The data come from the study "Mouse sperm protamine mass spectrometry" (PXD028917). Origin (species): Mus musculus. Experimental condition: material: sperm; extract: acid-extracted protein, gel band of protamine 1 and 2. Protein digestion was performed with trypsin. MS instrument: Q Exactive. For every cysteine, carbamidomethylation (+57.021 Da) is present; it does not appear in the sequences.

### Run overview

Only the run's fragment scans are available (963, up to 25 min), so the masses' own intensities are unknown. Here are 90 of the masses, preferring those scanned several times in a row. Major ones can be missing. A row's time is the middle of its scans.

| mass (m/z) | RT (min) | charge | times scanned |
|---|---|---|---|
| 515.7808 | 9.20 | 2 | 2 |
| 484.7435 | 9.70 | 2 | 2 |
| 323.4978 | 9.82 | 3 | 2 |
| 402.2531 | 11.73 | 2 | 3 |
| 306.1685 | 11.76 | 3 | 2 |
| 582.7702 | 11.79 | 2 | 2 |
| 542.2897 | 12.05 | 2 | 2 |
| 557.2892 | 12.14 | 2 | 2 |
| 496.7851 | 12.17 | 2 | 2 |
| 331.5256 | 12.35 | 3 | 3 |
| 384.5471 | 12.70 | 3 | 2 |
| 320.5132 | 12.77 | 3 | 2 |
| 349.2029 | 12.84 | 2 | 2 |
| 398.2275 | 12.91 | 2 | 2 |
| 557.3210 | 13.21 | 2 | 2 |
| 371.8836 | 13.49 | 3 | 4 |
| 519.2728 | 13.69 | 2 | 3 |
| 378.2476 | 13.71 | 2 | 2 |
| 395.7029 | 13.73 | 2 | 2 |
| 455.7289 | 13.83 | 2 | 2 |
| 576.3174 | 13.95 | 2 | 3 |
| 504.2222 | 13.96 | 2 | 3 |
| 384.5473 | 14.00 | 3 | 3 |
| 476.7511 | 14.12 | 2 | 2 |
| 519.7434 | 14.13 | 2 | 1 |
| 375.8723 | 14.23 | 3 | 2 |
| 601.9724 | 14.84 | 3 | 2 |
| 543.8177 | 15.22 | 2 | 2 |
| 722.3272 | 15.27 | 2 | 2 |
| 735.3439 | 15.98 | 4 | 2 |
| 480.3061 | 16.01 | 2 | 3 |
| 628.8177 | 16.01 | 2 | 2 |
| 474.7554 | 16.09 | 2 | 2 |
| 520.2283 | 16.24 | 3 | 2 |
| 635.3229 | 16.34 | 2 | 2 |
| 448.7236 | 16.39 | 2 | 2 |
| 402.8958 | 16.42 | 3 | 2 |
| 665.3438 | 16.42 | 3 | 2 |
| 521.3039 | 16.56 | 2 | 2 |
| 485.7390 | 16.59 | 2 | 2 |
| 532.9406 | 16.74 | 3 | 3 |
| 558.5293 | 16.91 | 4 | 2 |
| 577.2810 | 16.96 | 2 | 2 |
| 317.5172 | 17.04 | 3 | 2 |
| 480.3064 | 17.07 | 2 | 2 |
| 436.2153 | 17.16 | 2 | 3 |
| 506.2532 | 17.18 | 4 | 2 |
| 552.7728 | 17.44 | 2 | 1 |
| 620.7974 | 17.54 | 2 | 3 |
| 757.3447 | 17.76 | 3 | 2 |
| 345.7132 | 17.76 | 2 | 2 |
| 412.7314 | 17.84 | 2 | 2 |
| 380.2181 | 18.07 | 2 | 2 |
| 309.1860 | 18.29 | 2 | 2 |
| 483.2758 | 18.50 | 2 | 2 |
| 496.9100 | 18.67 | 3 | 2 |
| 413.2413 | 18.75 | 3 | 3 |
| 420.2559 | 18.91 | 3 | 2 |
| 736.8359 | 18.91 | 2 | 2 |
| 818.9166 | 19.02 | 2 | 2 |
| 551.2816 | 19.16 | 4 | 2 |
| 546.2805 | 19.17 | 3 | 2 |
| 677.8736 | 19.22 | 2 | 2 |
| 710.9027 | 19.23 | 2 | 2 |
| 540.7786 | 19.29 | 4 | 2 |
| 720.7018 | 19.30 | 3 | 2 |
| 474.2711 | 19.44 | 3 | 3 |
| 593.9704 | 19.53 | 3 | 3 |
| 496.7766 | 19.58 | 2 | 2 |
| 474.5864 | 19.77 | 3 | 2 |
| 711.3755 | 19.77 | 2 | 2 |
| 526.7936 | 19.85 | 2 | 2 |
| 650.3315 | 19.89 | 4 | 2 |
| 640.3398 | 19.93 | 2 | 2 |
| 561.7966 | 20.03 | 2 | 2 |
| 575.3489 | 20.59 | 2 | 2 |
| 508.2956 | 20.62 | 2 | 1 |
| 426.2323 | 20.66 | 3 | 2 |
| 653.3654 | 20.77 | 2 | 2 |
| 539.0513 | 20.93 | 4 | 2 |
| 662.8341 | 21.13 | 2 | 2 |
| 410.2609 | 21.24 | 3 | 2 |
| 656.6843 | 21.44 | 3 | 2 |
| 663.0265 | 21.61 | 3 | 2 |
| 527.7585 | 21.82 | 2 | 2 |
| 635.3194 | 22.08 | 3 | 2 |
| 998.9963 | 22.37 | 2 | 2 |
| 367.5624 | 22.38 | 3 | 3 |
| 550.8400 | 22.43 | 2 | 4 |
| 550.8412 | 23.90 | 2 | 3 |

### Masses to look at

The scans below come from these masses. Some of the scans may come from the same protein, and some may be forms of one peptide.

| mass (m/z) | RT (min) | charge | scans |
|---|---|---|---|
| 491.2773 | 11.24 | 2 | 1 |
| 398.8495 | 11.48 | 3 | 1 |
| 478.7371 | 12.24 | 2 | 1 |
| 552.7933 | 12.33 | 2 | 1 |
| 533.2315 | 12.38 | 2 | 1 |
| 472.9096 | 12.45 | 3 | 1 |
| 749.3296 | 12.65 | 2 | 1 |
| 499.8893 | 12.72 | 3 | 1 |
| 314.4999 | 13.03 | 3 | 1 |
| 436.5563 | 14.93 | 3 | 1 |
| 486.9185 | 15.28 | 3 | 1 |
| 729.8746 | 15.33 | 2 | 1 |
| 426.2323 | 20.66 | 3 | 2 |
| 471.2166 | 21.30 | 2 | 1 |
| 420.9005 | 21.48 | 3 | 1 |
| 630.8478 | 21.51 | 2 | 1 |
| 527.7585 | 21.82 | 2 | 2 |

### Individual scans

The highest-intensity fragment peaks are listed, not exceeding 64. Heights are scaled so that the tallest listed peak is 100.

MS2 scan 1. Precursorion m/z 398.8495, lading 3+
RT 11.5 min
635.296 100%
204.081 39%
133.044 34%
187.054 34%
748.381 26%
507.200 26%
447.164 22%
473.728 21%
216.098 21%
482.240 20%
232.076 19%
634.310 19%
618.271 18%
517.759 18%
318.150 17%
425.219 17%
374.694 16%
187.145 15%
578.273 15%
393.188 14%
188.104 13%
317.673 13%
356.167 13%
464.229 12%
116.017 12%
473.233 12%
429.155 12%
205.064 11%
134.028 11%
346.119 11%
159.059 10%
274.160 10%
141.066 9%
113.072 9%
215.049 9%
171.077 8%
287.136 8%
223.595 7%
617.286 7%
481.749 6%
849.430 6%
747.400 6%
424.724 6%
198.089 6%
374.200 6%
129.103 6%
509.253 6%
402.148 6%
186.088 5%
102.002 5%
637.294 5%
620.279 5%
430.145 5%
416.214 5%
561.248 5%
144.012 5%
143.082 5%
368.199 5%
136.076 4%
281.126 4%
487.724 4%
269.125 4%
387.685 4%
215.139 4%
Explained peaks: y1-H2O (129.103), a1 (133.044), int(AN) (186.088), int(TL-CO) (187.145), int(NT-CO) (188.104), int(NT-H2O) (198.089), a2 (204.081), int(TL) (215.139), int(NT) (216.098), b2 (232.076), int(ANT-H2O) (269.125), y4-NH3^2 (281.126), int(ANT) (287.136), y5^2 (318.150), b3 (346.119), y6^2 (374.694), y7-H2O^2 (416.214), y7^2 (425.219), b4-H2O (429.155), b4-NH3 (430.145), b4 (447.164), y8-H2O^2 (473.233), y8-NH3^2 (473.728), y8^2 (482.240), y9^2 (517.759), y4-NH3 (561.248), y4 (578.273), y5-NH3 (618.271), y5 (635.296), y6 (748.381), y7 (849.430)
Ranking:
  CANTLGN[Deamidated]CRK (confidence 0.98)

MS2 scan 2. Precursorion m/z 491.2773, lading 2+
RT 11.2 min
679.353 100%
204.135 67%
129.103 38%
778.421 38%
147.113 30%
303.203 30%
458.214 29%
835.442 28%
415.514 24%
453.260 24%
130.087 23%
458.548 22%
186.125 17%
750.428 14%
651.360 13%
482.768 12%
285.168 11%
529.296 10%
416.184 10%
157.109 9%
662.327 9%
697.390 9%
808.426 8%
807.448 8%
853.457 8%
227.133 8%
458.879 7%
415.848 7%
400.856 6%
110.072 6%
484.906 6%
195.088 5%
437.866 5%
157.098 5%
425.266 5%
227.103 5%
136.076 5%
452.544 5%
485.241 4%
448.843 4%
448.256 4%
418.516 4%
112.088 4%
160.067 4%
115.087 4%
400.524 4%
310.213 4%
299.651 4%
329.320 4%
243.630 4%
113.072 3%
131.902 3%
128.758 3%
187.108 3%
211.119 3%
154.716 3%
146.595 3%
Explained peaks: imm(R-NH3) (112.088), y1-H2O (129.103), y1-NH3 (130.087), y1 (147.113), int(VG) (157.098), y2-H2O (186.125), y2-NH3 (187.108), y2 (204.135), int(PE) (227.103), b4^2 (227.133), b2 (285.168), y3 (303.203), a4 (425.266), b4 (453.260), precursor-NH3^2 (482.768), y5 (529.296), a6 (651.360), b6-NH3 (662.327), b6 (679.353), y7 (697.390), a7 (750.428), b7 (778.421), y8-H2O (807.448), y8-NH3 (808.426), b8 (835.442)
Ranking:
  RQPAPEVGK (confidence 0.99)

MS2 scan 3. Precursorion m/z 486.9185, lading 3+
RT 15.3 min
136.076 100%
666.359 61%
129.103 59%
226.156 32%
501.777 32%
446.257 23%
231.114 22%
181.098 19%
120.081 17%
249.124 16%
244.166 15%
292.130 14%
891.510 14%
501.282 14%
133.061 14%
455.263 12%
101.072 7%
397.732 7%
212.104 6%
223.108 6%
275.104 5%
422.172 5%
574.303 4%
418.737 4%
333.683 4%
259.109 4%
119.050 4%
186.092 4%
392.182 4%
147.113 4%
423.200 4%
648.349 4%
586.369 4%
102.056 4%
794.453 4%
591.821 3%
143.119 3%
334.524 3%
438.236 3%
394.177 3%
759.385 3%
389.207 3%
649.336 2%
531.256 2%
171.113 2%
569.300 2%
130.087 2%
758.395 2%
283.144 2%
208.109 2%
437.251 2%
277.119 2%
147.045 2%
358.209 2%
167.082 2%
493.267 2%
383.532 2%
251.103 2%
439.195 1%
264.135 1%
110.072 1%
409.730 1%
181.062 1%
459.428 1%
Explained peaks: imm(Q) (101.072), a1 (102.056), imm(F) (120.081), y1-H2O (129.103), y1-NH3 (130.087), imm(Y) (136.076), y1 (147.113), int(PN) (212.104), y2-H2O (226.156), y2 (244.166), a2 (249.124), b2-H2O (259.109), int(YQ-CO) (264.135), b2 (277.119), int(YQ) (292.130), y6^2 (333.683), y3 (358.209), y7^2 (397.732), b3-H2O (422.172), int(PNPN) (423.200), y4-H2O (437.251), y4-NH3 (438.236), y8^2 (446.257), y4 (455.263), y9-NH3^2 (501.777), y10^2 (591.821), int(PKPNPN) (648.349), y6-NH3 (649.336), y6 (666.359), y7 (794.453), y8 (891.510)
Ranking:
  EFYQPKPNPNPK (confidence 0.99)

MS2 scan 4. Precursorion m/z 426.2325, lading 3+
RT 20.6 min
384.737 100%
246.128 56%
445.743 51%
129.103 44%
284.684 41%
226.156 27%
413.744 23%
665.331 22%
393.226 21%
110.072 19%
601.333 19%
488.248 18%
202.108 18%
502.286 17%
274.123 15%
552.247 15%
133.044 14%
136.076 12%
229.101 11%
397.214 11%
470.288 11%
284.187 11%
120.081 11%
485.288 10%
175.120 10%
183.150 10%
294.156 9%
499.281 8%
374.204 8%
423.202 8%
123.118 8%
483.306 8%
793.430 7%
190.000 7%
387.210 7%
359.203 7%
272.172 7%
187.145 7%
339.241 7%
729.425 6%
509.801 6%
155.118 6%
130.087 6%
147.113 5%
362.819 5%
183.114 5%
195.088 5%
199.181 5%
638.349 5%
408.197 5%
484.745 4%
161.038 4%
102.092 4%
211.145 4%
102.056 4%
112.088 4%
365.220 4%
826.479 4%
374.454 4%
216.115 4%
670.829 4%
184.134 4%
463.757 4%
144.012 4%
Explained peaks: imm(E) (102.056), imm(R-NH3) (112.088), a1 (133.044), y1 (175.120), a2 (246.128), b2 (274.123), int(LPK) (339.241), y3-CH4SO (359.203), y6-CH4SO^2 (365.220), b3 (387.210), y6^2 (397.214), y7-CH4SO^2 (413.744), y3 (423.202), y7^2 (445.743), y8-CH4SO^2 (470.288), y4-CH4SO (488.248), y8^2 (502.286), y4 (552.247), y5-CH4SO (601.333), y5 (665.331), y6-CH4SO (729.425), y6 (793.430), y7-CH4SO (826.479)
Ranking:
  CLLPKIETM[Oxidation]R (confidence 0.99)

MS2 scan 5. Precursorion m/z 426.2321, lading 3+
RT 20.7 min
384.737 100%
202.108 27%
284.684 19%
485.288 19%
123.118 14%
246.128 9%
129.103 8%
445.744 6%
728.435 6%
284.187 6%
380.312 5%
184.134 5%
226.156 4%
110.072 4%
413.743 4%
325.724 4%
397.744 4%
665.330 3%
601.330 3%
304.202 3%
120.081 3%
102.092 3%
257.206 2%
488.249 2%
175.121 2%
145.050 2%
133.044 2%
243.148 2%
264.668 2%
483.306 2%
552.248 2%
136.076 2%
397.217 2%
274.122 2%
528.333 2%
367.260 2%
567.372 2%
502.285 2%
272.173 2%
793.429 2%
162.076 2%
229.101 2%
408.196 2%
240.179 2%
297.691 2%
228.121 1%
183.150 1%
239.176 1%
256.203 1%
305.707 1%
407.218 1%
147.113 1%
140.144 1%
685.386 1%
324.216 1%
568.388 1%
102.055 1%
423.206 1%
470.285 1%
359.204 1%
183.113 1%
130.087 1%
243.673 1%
The same precursor as scan 4 and at about the same time. Shared peaks include scan 4's y1, y3, y4, y5, y6, y6^2, y7^2 and y8^2.
Explained peaks: imm(E) (102.055), a1 (133.044), y1 (175.121), a2 (246.128), b2 (274.122), y3-CH4SO (359.204), y6^2 (397.217), y7-CH4SO^2 (413.743), y3 (423.206), y7^2 (445.744), y8-CH4SO^2 (470.285), y4-CH4SO (488.249), y8^2 (502.285), y4 (552.248), y5-CH4SO (601.330), y5 (665.330), y6 (793.429)
Ranking:
  CLLPKIETM[Oxidation]R (confidence 0.90)

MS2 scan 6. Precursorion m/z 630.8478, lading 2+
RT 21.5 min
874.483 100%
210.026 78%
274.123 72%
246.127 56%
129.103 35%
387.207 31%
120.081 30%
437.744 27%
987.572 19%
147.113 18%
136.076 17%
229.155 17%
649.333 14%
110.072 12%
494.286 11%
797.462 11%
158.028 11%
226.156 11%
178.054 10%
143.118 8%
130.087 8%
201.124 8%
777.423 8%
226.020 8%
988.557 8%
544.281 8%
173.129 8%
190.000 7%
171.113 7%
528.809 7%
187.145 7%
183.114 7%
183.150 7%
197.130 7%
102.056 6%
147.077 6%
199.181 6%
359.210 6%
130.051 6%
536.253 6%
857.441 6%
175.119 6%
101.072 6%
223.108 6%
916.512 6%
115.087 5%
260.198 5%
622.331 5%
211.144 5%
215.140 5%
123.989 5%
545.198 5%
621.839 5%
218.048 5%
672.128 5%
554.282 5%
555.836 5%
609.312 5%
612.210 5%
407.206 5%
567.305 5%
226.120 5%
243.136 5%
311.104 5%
Compared with scan 5, this peptide measures about 15.99 Da lighter. The peaks in common include that scan's b2 and y1. Shifted by that mass, divided by the ion's charge: scan 5's y3 to 407.206, y4 to 536.253, y5 to 649.333, y6 to 777.423, y7^2 to 437.744.
Explained peaks: imm(E) (102.056), y1 (175.119), int(LP-CO) (183.150), int(LP) (211.144), int(IE-CO) (215.140), int(PK) (226.156), int(IE) (243.136), a2 (246.127), b2 (274.123), a3 (359.210), b3 (387.207), y3 (407.206), y7^2 (437.744), y8^2 (494.286), y4 (536.253), precursor-H2O^2 (621.839), precursor-NH3^2 (622.331), y5 (649.333), y6 (777.423), y7 (874.483), y8 (987.572)
Ranking:
  CLLPKIETMR (confidence 0.99)

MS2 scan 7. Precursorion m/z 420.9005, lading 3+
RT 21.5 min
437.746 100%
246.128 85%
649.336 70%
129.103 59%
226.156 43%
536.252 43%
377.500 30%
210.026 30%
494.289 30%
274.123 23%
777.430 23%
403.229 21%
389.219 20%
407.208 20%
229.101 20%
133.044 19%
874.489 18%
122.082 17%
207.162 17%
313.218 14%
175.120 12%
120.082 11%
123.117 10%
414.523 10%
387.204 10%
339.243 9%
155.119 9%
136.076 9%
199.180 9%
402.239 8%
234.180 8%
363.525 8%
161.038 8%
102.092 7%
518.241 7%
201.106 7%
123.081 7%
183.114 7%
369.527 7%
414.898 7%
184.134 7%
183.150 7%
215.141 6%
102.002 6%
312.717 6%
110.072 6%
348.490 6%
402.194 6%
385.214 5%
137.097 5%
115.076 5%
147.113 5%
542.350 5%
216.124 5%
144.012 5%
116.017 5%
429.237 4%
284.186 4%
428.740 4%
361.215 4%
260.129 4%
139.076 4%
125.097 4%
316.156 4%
The same neutral mass as scan 6, at another charge and at about the same time. The peaks in common include scan 6's y1, y3, y4, y5, y6, y7, y7^2 and y8^2.
Explained peaks: a1 (133.044), y1 (175.120), int(PK) (226.156), a2 (246.128), b2 (274.123), int(LPK) (339.243), b3 (387.204), y6^2 (389.219), y3 (407.208), precursor-H2O^3 (414.898), y7-H2O^2 (428.740), y7-NH3^2 (429.237), y7^2 (437.746), y8^2 (494.289), y4-H2O (518.241), y4 (536.252), y5 (649.336), y6 (777.430), y7 (874.489)
Ranking:
  CLLPKIETMR (confidence 0.99)

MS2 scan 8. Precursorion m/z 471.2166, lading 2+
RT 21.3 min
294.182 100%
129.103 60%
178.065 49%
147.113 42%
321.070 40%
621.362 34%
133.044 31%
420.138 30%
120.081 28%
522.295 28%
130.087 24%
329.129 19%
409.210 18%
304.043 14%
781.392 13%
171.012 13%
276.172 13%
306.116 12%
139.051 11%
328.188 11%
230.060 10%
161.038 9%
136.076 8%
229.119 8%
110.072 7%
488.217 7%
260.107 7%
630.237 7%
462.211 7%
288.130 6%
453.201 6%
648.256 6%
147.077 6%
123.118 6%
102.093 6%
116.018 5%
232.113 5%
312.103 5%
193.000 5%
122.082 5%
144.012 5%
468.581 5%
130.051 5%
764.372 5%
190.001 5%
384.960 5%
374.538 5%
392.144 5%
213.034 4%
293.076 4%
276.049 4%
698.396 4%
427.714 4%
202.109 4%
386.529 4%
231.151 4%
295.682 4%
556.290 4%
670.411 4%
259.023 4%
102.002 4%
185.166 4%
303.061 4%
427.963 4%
Explained peaks: imm(F) (120.081), y1-H2O (129.103), y1-NH3 (130.087), a1 (133.044), y1 (147.113), int(LD) (229.119), int(CV-CO) (232.113), int(CV) (260.107), y2-H2O (276.172), a2 (293.076), y2 (294.182), b2-H2O (303.061), b2 (321.070), int(VLD) (328.188), a3 (392.144), y3 (409.210), b3 (420.138), precursor-H2O^2 (462.211), int(CVLD) (488.217), y4 (522.295), y5 (621.362), b5-H2O (630.237), b5 (648.256), y6-NH3 (764.372), y6 (781.392)
Ranking:
  CCVLDFK (confidence 0.99)

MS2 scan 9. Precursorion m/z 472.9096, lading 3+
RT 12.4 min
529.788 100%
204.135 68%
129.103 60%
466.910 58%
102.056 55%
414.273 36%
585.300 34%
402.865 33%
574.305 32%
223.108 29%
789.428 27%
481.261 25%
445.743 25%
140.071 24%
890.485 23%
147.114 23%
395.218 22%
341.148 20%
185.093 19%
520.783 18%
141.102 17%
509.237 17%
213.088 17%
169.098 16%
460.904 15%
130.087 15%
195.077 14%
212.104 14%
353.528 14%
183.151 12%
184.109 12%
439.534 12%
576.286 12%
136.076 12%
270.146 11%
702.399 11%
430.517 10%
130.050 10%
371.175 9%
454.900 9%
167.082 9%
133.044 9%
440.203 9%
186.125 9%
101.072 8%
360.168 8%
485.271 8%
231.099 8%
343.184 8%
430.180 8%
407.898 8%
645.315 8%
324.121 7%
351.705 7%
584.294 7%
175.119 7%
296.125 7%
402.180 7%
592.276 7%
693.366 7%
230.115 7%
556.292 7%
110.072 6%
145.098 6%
Explained peaks: a1 (101.072), imm(E) (102.056), y1-H2O (129.103), y1-NH3 (130.087), imm(C(cam)) (133.044), int(PA-CO) (141.102), y1 (147.114), int(PA) (169.098), y2-H2O (186.125), y2 (204.135), b2-H2O (212.104), b2-NH3 (213.088), b2 (230.115), int(TE) (231.099), int(PAT) (270.146), b3-H2O (341.148), y6^2 (351.705), y10^3 (353.528), int(CPI) (371.175), y7^2 (395.218), y4 (414.273), y8^2 (445.743), precursor-H2O^3 (466.910), y9^2 (481.261), int(PATSK) (485.271), b5-H2O (509.237), y10-H2O^2 (520.783), y10^2 (529.788), y5 (574.305), y11-H2O^2 (585.300), y6 (702.399), y7 (789.428), y8 (890.485)
Ranking:
  QTEPATSKCPIGK (confidence 0.99)

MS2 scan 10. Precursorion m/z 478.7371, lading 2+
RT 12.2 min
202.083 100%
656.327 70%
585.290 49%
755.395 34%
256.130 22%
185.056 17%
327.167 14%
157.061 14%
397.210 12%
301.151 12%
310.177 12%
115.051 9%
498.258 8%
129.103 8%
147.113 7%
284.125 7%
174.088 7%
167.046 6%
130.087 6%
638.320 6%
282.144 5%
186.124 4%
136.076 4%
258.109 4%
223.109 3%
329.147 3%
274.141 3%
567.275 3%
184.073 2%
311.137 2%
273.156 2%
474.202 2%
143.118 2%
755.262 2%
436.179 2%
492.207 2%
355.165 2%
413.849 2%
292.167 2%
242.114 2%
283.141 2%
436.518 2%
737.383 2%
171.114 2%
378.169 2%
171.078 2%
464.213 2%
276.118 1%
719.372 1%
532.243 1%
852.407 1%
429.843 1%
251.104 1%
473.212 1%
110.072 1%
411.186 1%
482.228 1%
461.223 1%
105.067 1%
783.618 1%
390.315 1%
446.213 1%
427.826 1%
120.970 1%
Explained peaks: y1-H2O (129.103), y1-NH3 (130.087), imm(Y) (136.076), int(VA-CO) (143.118), y1 (147.113), int(VA) (171.114), a2 (174.088), b2-H2O (184.073), b2-NH3 (185.056), b2 (202.083), int(SY-CO) (223.109), int(SY) (251.104), int(STS-H2O) (258.109), a3 (273.156), int(STS) (276.118), b3-H2O (283.141), b3-NH3 (284.125), y2-H2O (292.167), b3 (301.151), y2 (310.177), b4-NH3 (355.165), y3 (397.210), y4 (498.258), y5-H2O (567.275), y5 (585.290), y6-H2O (638.320), y6 (656.327), y7-H2O (737.383), y7 (755.395), y8-NH3 (852.407)
Ranking:
  SNVASTSYK (confidence 0.99)

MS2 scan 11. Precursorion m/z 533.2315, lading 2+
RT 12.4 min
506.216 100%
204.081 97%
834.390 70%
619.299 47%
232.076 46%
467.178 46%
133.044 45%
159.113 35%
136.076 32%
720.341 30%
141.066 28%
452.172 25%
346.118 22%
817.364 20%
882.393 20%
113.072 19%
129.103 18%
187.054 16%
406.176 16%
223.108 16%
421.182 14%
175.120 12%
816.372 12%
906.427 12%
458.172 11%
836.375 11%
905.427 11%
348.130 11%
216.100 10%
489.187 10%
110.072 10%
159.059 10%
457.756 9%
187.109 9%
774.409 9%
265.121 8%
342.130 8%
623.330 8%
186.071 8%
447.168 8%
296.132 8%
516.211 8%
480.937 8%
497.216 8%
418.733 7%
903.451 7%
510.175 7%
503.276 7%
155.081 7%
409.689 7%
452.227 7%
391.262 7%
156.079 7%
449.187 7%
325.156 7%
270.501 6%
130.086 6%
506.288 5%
Against scan 1, this peptide measures about 129.08 Da lighter. Recurring here: that scan's b2, b3 and b4. Moved by the same mass: scan 1's y5 to 506.216 (y4 here), y6 to 619.299 (y5 here), y7 to 720.341 (y6 here).
Explained peaks: a1 (133.044), y1 (175.120), a2 (204.081), int(NT) (216.100), b2 (232.076), b3 (346.118), b4 (447.168), y4-NH3 (489.187), y4 (506.216), y5 (619.299), y6 (720.341), y7-H2O (816.372), y7-NH3 (817.364), y7 (834.390), y8 (905.427), y8 isotope (906.427)
Ranking:
  CANTLGNCR (confidence 0.99)

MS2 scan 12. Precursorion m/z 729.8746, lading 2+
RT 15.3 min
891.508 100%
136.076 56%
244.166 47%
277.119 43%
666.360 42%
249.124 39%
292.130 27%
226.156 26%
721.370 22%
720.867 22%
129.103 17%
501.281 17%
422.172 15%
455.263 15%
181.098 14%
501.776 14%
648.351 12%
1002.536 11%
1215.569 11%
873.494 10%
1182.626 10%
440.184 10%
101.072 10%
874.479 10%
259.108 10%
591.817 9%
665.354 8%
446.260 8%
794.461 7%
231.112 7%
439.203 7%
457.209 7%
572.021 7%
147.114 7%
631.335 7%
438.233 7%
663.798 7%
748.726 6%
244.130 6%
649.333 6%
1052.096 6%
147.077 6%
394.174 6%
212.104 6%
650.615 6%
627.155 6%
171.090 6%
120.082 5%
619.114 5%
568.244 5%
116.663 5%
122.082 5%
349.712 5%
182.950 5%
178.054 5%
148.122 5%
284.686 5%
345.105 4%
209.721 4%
Same neutral mass as scan 3, at another charge and at about the same time. The peaks in common include that scan's y1, y2, y4, y6, y7, y8, y8^2 and y10^2.
Explained peaks: imm(Q) (101.072), imm(F) (120.082), y1-H2O (129.103), imm(Y) (136.076), y1 (147.114), int(PN) (212.104), y2-H2O (226.156), y2 (244.166), a2 (249.124), b2-H2O (259.108), b2 (277.119), int(YQ) (292.130), b3-H2O (422.172), y4-NH3 (438.233), int(FYQ) (439.203), b3 (440.184), y8^2 (446.260), y4 (455.263), y9-NH3^2 (501.776), b4 (568.244), y10^2 (591.817), int(PKPNPN) (648.351), y6-NH3 (649.333), y11^2 (665.354), y6 (666.360), precursor-H2O^2 (720.867), precursor-NH3^2 (721.370), y7 (794.461), y8-NH3 (874.479), y8 (891.508), y9-NH3 (1002.536), y10 (1182.626), b10 (1215.569)
Ranking:
  EFYQPKPNPNPK (confidence 0.99)

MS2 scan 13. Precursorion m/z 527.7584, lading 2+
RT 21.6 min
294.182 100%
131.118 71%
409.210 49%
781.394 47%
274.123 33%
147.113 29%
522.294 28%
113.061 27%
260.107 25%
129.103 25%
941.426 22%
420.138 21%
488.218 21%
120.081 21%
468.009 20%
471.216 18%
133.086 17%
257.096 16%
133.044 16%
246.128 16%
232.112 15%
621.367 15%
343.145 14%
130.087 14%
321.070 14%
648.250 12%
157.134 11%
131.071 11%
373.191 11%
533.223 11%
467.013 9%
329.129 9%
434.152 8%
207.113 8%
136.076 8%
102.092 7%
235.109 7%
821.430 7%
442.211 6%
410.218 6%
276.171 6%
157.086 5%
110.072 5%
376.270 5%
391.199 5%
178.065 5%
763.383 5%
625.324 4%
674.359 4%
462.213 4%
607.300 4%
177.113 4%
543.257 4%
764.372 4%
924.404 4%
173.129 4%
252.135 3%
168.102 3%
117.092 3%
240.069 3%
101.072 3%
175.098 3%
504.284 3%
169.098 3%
Compared with scan 8, this peptide measures about 113.08 Da heavier. Shared peaks include scan 8's y1, y2, y3, y4, y5 and y6. Shifted by that mass: that scan's b2 to 434.152 (b3 here), b3 to 533.223 (b4 here).
Explained peaks: imm(F) (120.081), y1-H2O (129.103), y1-NH3 (130.087), imm(C(cam)) (133.044), y1 (147.113), int(CV-CO) (232.112), a2 (246.128), int(CV) (260.107), b2 (274.123), y2-H2O (276.171), y2 (294.182), int(CC) (321.070), int(CVL) (373.191), y6^2 (391.199), y3 (409.210), int(CCV) (420.138), b3 (434.152), y7-H2O^2 (462.213), y7^2 (471.216), int(CVLD) (488.218), y4-H2O (504.284), y4 (522.294), b4 (533.223), y5 (621.367), y6-H2O (763.383), y6-NH3 (764.372), y6 (781.394), y7-NH3 (924.404), y7 (941.426)
Ranking:
  LCCVLDFK (confidence 0.99)

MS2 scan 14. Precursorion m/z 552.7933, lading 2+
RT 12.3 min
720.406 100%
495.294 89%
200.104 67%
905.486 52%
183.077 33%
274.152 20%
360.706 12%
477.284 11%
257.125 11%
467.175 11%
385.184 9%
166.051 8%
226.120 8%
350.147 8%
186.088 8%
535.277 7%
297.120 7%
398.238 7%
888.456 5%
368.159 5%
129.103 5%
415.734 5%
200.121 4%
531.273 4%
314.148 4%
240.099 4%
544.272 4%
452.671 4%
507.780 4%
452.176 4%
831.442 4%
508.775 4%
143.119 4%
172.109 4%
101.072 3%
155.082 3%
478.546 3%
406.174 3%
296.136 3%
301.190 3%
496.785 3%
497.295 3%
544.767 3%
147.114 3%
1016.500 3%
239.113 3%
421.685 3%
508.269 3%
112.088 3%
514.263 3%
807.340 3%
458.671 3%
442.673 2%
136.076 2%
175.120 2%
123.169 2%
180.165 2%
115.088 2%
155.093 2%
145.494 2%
Explained peaks: imm(Q) (101.072), y1-H2O (129.103), y1 (147.114), int(PG) (155.082), a2 (172.109), b2-NH3 (183.077), int(QG) (186.088), b2 (200.104), int(QP) (226.120), b3-H2O (239.113), b3-NH3 (240.099), b3 (257.125), y3 (301.190), int(QGQ) (314.148), y7^2 (360.706), b4-NH3 (368.159), b4 (385.184), y4 (398.238), y5 (495.294), y7 (720.406), y8-NH3 (831.442), y9-NH3 (888.456), y9 (905.486)
Ranking:
  AQGQPQPPGPK (confidence 0.99)

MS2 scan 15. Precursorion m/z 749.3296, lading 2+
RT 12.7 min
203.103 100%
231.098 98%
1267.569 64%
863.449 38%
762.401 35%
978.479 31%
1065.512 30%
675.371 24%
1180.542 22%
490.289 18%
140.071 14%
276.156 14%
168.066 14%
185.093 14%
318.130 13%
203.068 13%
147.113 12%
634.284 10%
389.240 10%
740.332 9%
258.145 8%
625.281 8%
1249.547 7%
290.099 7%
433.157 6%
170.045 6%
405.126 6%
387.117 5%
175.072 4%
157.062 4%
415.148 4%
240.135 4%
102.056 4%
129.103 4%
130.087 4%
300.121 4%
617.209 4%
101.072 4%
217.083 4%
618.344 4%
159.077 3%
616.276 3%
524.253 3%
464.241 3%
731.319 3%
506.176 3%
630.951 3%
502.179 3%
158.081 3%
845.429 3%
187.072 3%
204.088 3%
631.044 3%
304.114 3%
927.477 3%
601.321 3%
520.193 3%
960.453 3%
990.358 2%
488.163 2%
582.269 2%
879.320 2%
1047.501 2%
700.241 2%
Explained peaks: imm(Q) (101.072), imm(E) (102.056), y1-H2O (129.103), y1-NH3 (130.087), y1 (147.113), int(SD-CO) (175.072), int(SD) (203.068), a2 (203.103), int(ES) (217.083), b2 (231.098), y2-H2O (258.145), y2 (276.156), int(SDS) (290.099), b3-H2O (300.121), int(SDT) (304.114), b3 (318.130), y3 (389.240), int(SDSD) (405.126), b4-H2O (415.148), b4 (433.157), y4 (490.289), b5-H2O (502.179), b5 (520.193), y10-H2O^2 (524.253), y5-NH3 (601.321), b6-H2O (617.209), y5 (618.344), y12-H2O^2 (625.281), y12^2 (634.284), y6 (675.371), precursor-H2O^2 (740.332), y7 (762.401), y8 (863.449), y9 (978.479), b10-H2O (990.358), y10-H2O (1047.501), y10 (1065.512), y11 (1180.542), y12-H2O (1249.547), y12 (1267.569)
Ranking:
  TESDSDTSGQTLEK (confidence 0.99)

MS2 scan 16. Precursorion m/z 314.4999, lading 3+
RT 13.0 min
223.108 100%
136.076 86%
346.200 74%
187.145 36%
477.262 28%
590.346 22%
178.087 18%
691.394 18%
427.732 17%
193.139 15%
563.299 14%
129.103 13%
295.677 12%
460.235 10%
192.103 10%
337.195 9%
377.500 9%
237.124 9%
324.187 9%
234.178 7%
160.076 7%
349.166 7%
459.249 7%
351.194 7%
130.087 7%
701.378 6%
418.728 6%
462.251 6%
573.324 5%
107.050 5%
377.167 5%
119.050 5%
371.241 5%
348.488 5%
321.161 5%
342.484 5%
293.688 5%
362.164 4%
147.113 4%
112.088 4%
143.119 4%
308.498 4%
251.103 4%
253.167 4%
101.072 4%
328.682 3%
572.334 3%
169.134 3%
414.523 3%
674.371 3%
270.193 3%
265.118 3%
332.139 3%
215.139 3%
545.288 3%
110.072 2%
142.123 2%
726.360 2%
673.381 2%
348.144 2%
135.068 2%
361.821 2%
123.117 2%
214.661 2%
Explained peaks: -
Ranking: not identified

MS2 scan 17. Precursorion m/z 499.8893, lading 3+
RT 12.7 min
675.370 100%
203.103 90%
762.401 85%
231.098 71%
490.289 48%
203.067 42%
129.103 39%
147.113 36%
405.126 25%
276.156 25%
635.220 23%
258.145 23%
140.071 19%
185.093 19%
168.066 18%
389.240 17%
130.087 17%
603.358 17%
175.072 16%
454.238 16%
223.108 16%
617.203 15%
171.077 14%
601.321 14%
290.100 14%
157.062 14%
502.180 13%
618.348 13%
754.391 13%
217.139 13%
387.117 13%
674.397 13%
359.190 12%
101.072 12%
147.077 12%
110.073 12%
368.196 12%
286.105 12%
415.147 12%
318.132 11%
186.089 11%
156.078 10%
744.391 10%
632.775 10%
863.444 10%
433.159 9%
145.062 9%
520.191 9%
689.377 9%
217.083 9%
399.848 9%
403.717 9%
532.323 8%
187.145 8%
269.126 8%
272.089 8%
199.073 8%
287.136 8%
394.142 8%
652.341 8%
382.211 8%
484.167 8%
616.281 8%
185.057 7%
Same neutral mass as scan 15, at another charge and at about the same time. The peaks in common include that scan's y1, y2, y3, y4, y5, y6, y7 and y8.
Explained peaks: imm(Q) (101.072), y1-H2O (129.103), y1-NH3 (130.087), int(SG) (145.062), y1 (147.113), int(SD-CO) (175.072), int(SD-H2O) (185.057), int(GQ) (186.089), int(ES-H2O) (199.073), int(SD) (203.067), a2 (203.103), int(ES) (217.083), b2 (231.098), y2-H2O (258.145), int(GQT-H2O) (269.126), int(SDS-H2O) (272.089), y2 (276.156), int(GQT) (287.136), int(SDS) (290.100), b3 (318.132), y3 (389.240), int(SDSD) (405.126), b4-H2O (415.147), b4 (433.159), y4 (490.289), b5-H2O (502.180), b5 (520.191), y5-NH3 (601.321), b6-H2O (617.203), y5 (618.348), b6 (635.220), y6 (675.370), y7-H2O (744.391), y7 (762.401), y8 (863.444)
Ranking:
  TESDSDTSGQTLEK (confidence 0.99)

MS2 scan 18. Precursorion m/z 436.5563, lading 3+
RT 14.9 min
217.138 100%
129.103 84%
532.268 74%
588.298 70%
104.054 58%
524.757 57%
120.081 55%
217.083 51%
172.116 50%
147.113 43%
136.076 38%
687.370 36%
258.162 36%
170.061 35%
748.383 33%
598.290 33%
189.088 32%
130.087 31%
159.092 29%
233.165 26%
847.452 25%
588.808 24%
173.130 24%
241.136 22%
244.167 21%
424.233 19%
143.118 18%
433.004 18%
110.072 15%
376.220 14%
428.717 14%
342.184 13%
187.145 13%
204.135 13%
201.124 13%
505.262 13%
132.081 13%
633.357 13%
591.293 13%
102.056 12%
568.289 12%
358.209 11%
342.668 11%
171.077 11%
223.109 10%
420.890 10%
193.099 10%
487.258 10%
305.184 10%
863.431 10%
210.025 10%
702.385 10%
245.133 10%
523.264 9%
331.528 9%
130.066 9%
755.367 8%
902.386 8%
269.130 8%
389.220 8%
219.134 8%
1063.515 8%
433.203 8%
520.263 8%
Explained peaks: imm(E) (102.056), imm(M) (104.054), y1-H2O (129.103), y1-NH3 (130.087), y1 (147.113), y2 (204.135), a2 (217.138), b2 (245.133), y3 (305.184), y4-H2O (358.209), y4 (376.220), y8^2 (424.233), y5-H2O (487.258), y5 (505.262), y10-H2O^2 (523.264), y10^2 (532.268), y11^2 (588.808), y6 (633.357), y7 (748.383), y8 (847.452), y10 (1063.515)
Ranking:
  MISEVDKEATGK (confidence 0.99)

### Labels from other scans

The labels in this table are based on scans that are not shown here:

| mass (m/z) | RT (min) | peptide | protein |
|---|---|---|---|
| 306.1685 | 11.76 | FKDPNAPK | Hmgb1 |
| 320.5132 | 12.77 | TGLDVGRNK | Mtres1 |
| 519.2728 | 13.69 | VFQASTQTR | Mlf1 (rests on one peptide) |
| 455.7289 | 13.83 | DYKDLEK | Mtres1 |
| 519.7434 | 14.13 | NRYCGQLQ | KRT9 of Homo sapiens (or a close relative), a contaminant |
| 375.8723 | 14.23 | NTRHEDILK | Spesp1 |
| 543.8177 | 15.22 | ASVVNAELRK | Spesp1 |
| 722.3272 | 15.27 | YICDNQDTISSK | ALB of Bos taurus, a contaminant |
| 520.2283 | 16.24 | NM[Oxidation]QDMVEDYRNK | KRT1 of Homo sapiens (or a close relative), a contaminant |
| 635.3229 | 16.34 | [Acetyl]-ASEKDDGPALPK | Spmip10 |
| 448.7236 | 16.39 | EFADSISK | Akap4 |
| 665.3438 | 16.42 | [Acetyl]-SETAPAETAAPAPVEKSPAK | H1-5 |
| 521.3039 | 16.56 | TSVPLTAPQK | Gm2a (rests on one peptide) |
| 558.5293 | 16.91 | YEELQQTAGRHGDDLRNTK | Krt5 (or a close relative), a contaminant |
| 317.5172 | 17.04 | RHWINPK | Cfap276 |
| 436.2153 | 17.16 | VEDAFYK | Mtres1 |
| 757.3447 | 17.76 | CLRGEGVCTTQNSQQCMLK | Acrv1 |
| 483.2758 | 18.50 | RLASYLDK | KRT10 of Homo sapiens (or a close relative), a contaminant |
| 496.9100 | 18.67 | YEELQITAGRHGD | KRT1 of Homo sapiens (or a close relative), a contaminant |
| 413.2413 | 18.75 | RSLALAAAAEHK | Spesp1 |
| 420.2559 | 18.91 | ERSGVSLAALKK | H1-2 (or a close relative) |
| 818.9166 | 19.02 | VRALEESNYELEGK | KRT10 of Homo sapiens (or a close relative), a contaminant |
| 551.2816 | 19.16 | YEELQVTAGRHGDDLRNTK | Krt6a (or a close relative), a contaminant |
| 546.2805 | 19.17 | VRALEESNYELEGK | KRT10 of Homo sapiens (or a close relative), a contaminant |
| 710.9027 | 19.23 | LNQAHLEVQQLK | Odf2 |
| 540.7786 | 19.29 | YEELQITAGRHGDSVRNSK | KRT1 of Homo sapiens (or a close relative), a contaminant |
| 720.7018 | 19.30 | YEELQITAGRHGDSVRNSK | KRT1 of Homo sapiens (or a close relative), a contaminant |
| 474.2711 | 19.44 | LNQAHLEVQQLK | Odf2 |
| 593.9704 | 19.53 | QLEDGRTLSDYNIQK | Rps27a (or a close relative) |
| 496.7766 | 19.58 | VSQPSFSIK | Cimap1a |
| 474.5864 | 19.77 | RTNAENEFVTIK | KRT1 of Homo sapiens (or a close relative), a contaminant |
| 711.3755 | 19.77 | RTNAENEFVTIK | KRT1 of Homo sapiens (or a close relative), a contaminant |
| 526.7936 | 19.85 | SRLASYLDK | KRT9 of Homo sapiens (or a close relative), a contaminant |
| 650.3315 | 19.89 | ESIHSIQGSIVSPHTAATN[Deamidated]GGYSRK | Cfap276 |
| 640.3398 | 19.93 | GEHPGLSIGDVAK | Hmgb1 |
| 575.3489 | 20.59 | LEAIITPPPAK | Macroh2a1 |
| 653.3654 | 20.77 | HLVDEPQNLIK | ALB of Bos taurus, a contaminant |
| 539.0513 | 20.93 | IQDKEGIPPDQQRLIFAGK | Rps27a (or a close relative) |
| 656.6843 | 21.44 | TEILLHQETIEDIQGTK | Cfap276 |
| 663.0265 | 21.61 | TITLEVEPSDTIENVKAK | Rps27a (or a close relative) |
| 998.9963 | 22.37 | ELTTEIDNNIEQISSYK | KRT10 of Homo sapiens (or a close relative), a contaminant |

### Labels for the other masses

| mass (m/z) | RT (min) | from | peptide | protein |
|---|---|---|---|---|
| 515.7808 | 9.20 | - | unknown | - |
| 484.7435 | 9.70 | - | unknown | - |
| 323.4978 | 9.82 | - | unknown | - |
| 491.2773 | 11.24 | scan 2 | RQPAPEVGK | Spmip9 |
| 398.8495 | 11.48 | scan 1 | CANTLGN[Deamidated]CRK | Defb22 |
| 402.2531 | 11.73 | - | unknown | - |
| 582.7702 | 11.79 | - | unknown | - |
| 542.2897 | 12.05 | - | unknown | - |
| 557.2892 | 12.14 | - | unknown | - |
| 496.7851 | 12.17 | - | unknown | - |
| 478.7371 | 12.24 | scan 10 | SNVASTSYK | Cetn1 |
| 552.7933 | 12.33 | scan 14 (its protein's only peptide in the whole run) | AQGQPQPPGPK | Ccdc200 (rests on one peptide) |
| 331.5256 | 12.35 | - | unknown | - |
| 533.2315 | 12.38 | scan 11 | CANTLGNCR | Defb22 |
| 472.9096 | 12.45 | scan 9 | QTEPATSKCPIGK | Defb22 |
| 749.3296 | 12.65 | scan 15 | TESDSDTSGQTLEK | Smcp |
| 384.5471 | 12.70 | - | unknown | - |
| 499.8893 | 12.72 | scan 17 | TESDSDTSGQTLEK | Smcp |
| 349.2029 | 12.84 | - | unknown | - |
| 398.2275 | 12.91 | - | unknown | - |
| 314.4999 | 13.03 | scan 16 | unknown | - |
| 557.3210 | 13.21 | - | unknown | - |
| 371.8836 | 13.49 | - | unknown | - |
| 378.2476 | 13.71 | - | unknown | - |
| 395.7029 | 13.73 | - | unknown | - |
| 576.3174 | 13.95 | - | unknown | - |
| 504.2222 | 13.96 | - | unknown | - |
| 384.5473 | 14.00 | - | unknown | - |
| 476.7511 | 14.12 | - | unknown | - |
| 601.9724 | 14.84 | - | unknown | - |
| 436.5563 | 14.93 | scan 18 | MISEVDKEATGK | Cetn1 |
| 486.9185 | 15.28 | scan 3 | EFYQPKPNPNPK | Spmip9 |
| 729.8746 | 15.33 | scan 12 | EFYQPKPNPNPK | Spmip9 |
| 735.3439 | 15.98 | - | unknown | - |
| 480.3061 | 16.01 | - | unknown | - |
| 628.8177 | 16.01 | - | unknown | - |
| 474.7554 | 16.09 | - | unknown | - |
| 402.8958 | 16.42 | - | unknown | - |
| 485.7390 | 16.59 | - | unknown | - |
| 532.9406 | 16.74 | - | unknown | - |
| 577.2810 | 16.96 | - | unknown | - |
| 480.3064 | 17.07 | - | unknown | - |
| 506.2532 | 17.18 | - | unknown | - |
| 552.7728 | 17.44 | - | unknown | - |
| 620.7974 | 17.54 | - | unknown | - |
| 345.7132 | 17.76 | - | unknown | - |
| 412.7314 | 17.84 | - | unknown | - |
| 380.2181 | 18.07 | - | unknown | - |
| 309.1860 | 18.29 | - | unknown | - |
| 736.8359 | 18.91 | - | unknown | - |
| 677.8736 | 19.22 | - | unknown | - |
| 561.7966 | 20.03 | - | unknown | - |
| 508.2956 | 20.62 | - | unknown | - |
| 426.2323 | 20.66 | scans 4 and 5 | CLLPKIETM[Oxidation]R | ALB of Bos taurus, a contaminant |
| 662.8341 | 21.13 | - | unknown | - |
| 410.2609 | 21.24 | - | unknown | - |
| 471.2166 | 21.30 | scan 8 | CCVLDFK | Defb22 |
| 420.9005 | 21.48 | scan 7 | CLLPKIETMR | ALB of Bos taurus, a contaminant |
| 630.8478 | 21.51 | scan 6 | CLLPKIETMR | ALB of Bos taurus, a contaminant |
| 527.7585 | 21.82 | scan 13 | LCCVLDFK | Defb22 |
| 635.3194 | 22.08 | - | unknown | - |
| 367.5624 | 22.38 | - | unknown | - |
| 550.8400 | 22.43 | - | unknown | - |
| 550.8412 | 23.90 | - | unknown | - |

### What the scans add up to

- Scans 1, 8, 9, 11 and 13: 5 peptides of Beta-defensin 22 (Defb22, Q8BVC1). These scans cover residues 27-36 and 44-64 of its 179 residues.
- Scans 2, 3 and 12: 2 peptides of Protein SPMIP9 (Spmip9, Q9DAG4). These scans cover residues 52-63 and 140-148 of its 180 residues.
- Scans 10 and 18: 2 peptides of Centrin-1 (Cetn1, P41209). These scans cover residues 8-16 and 72-83 of its 172 residues.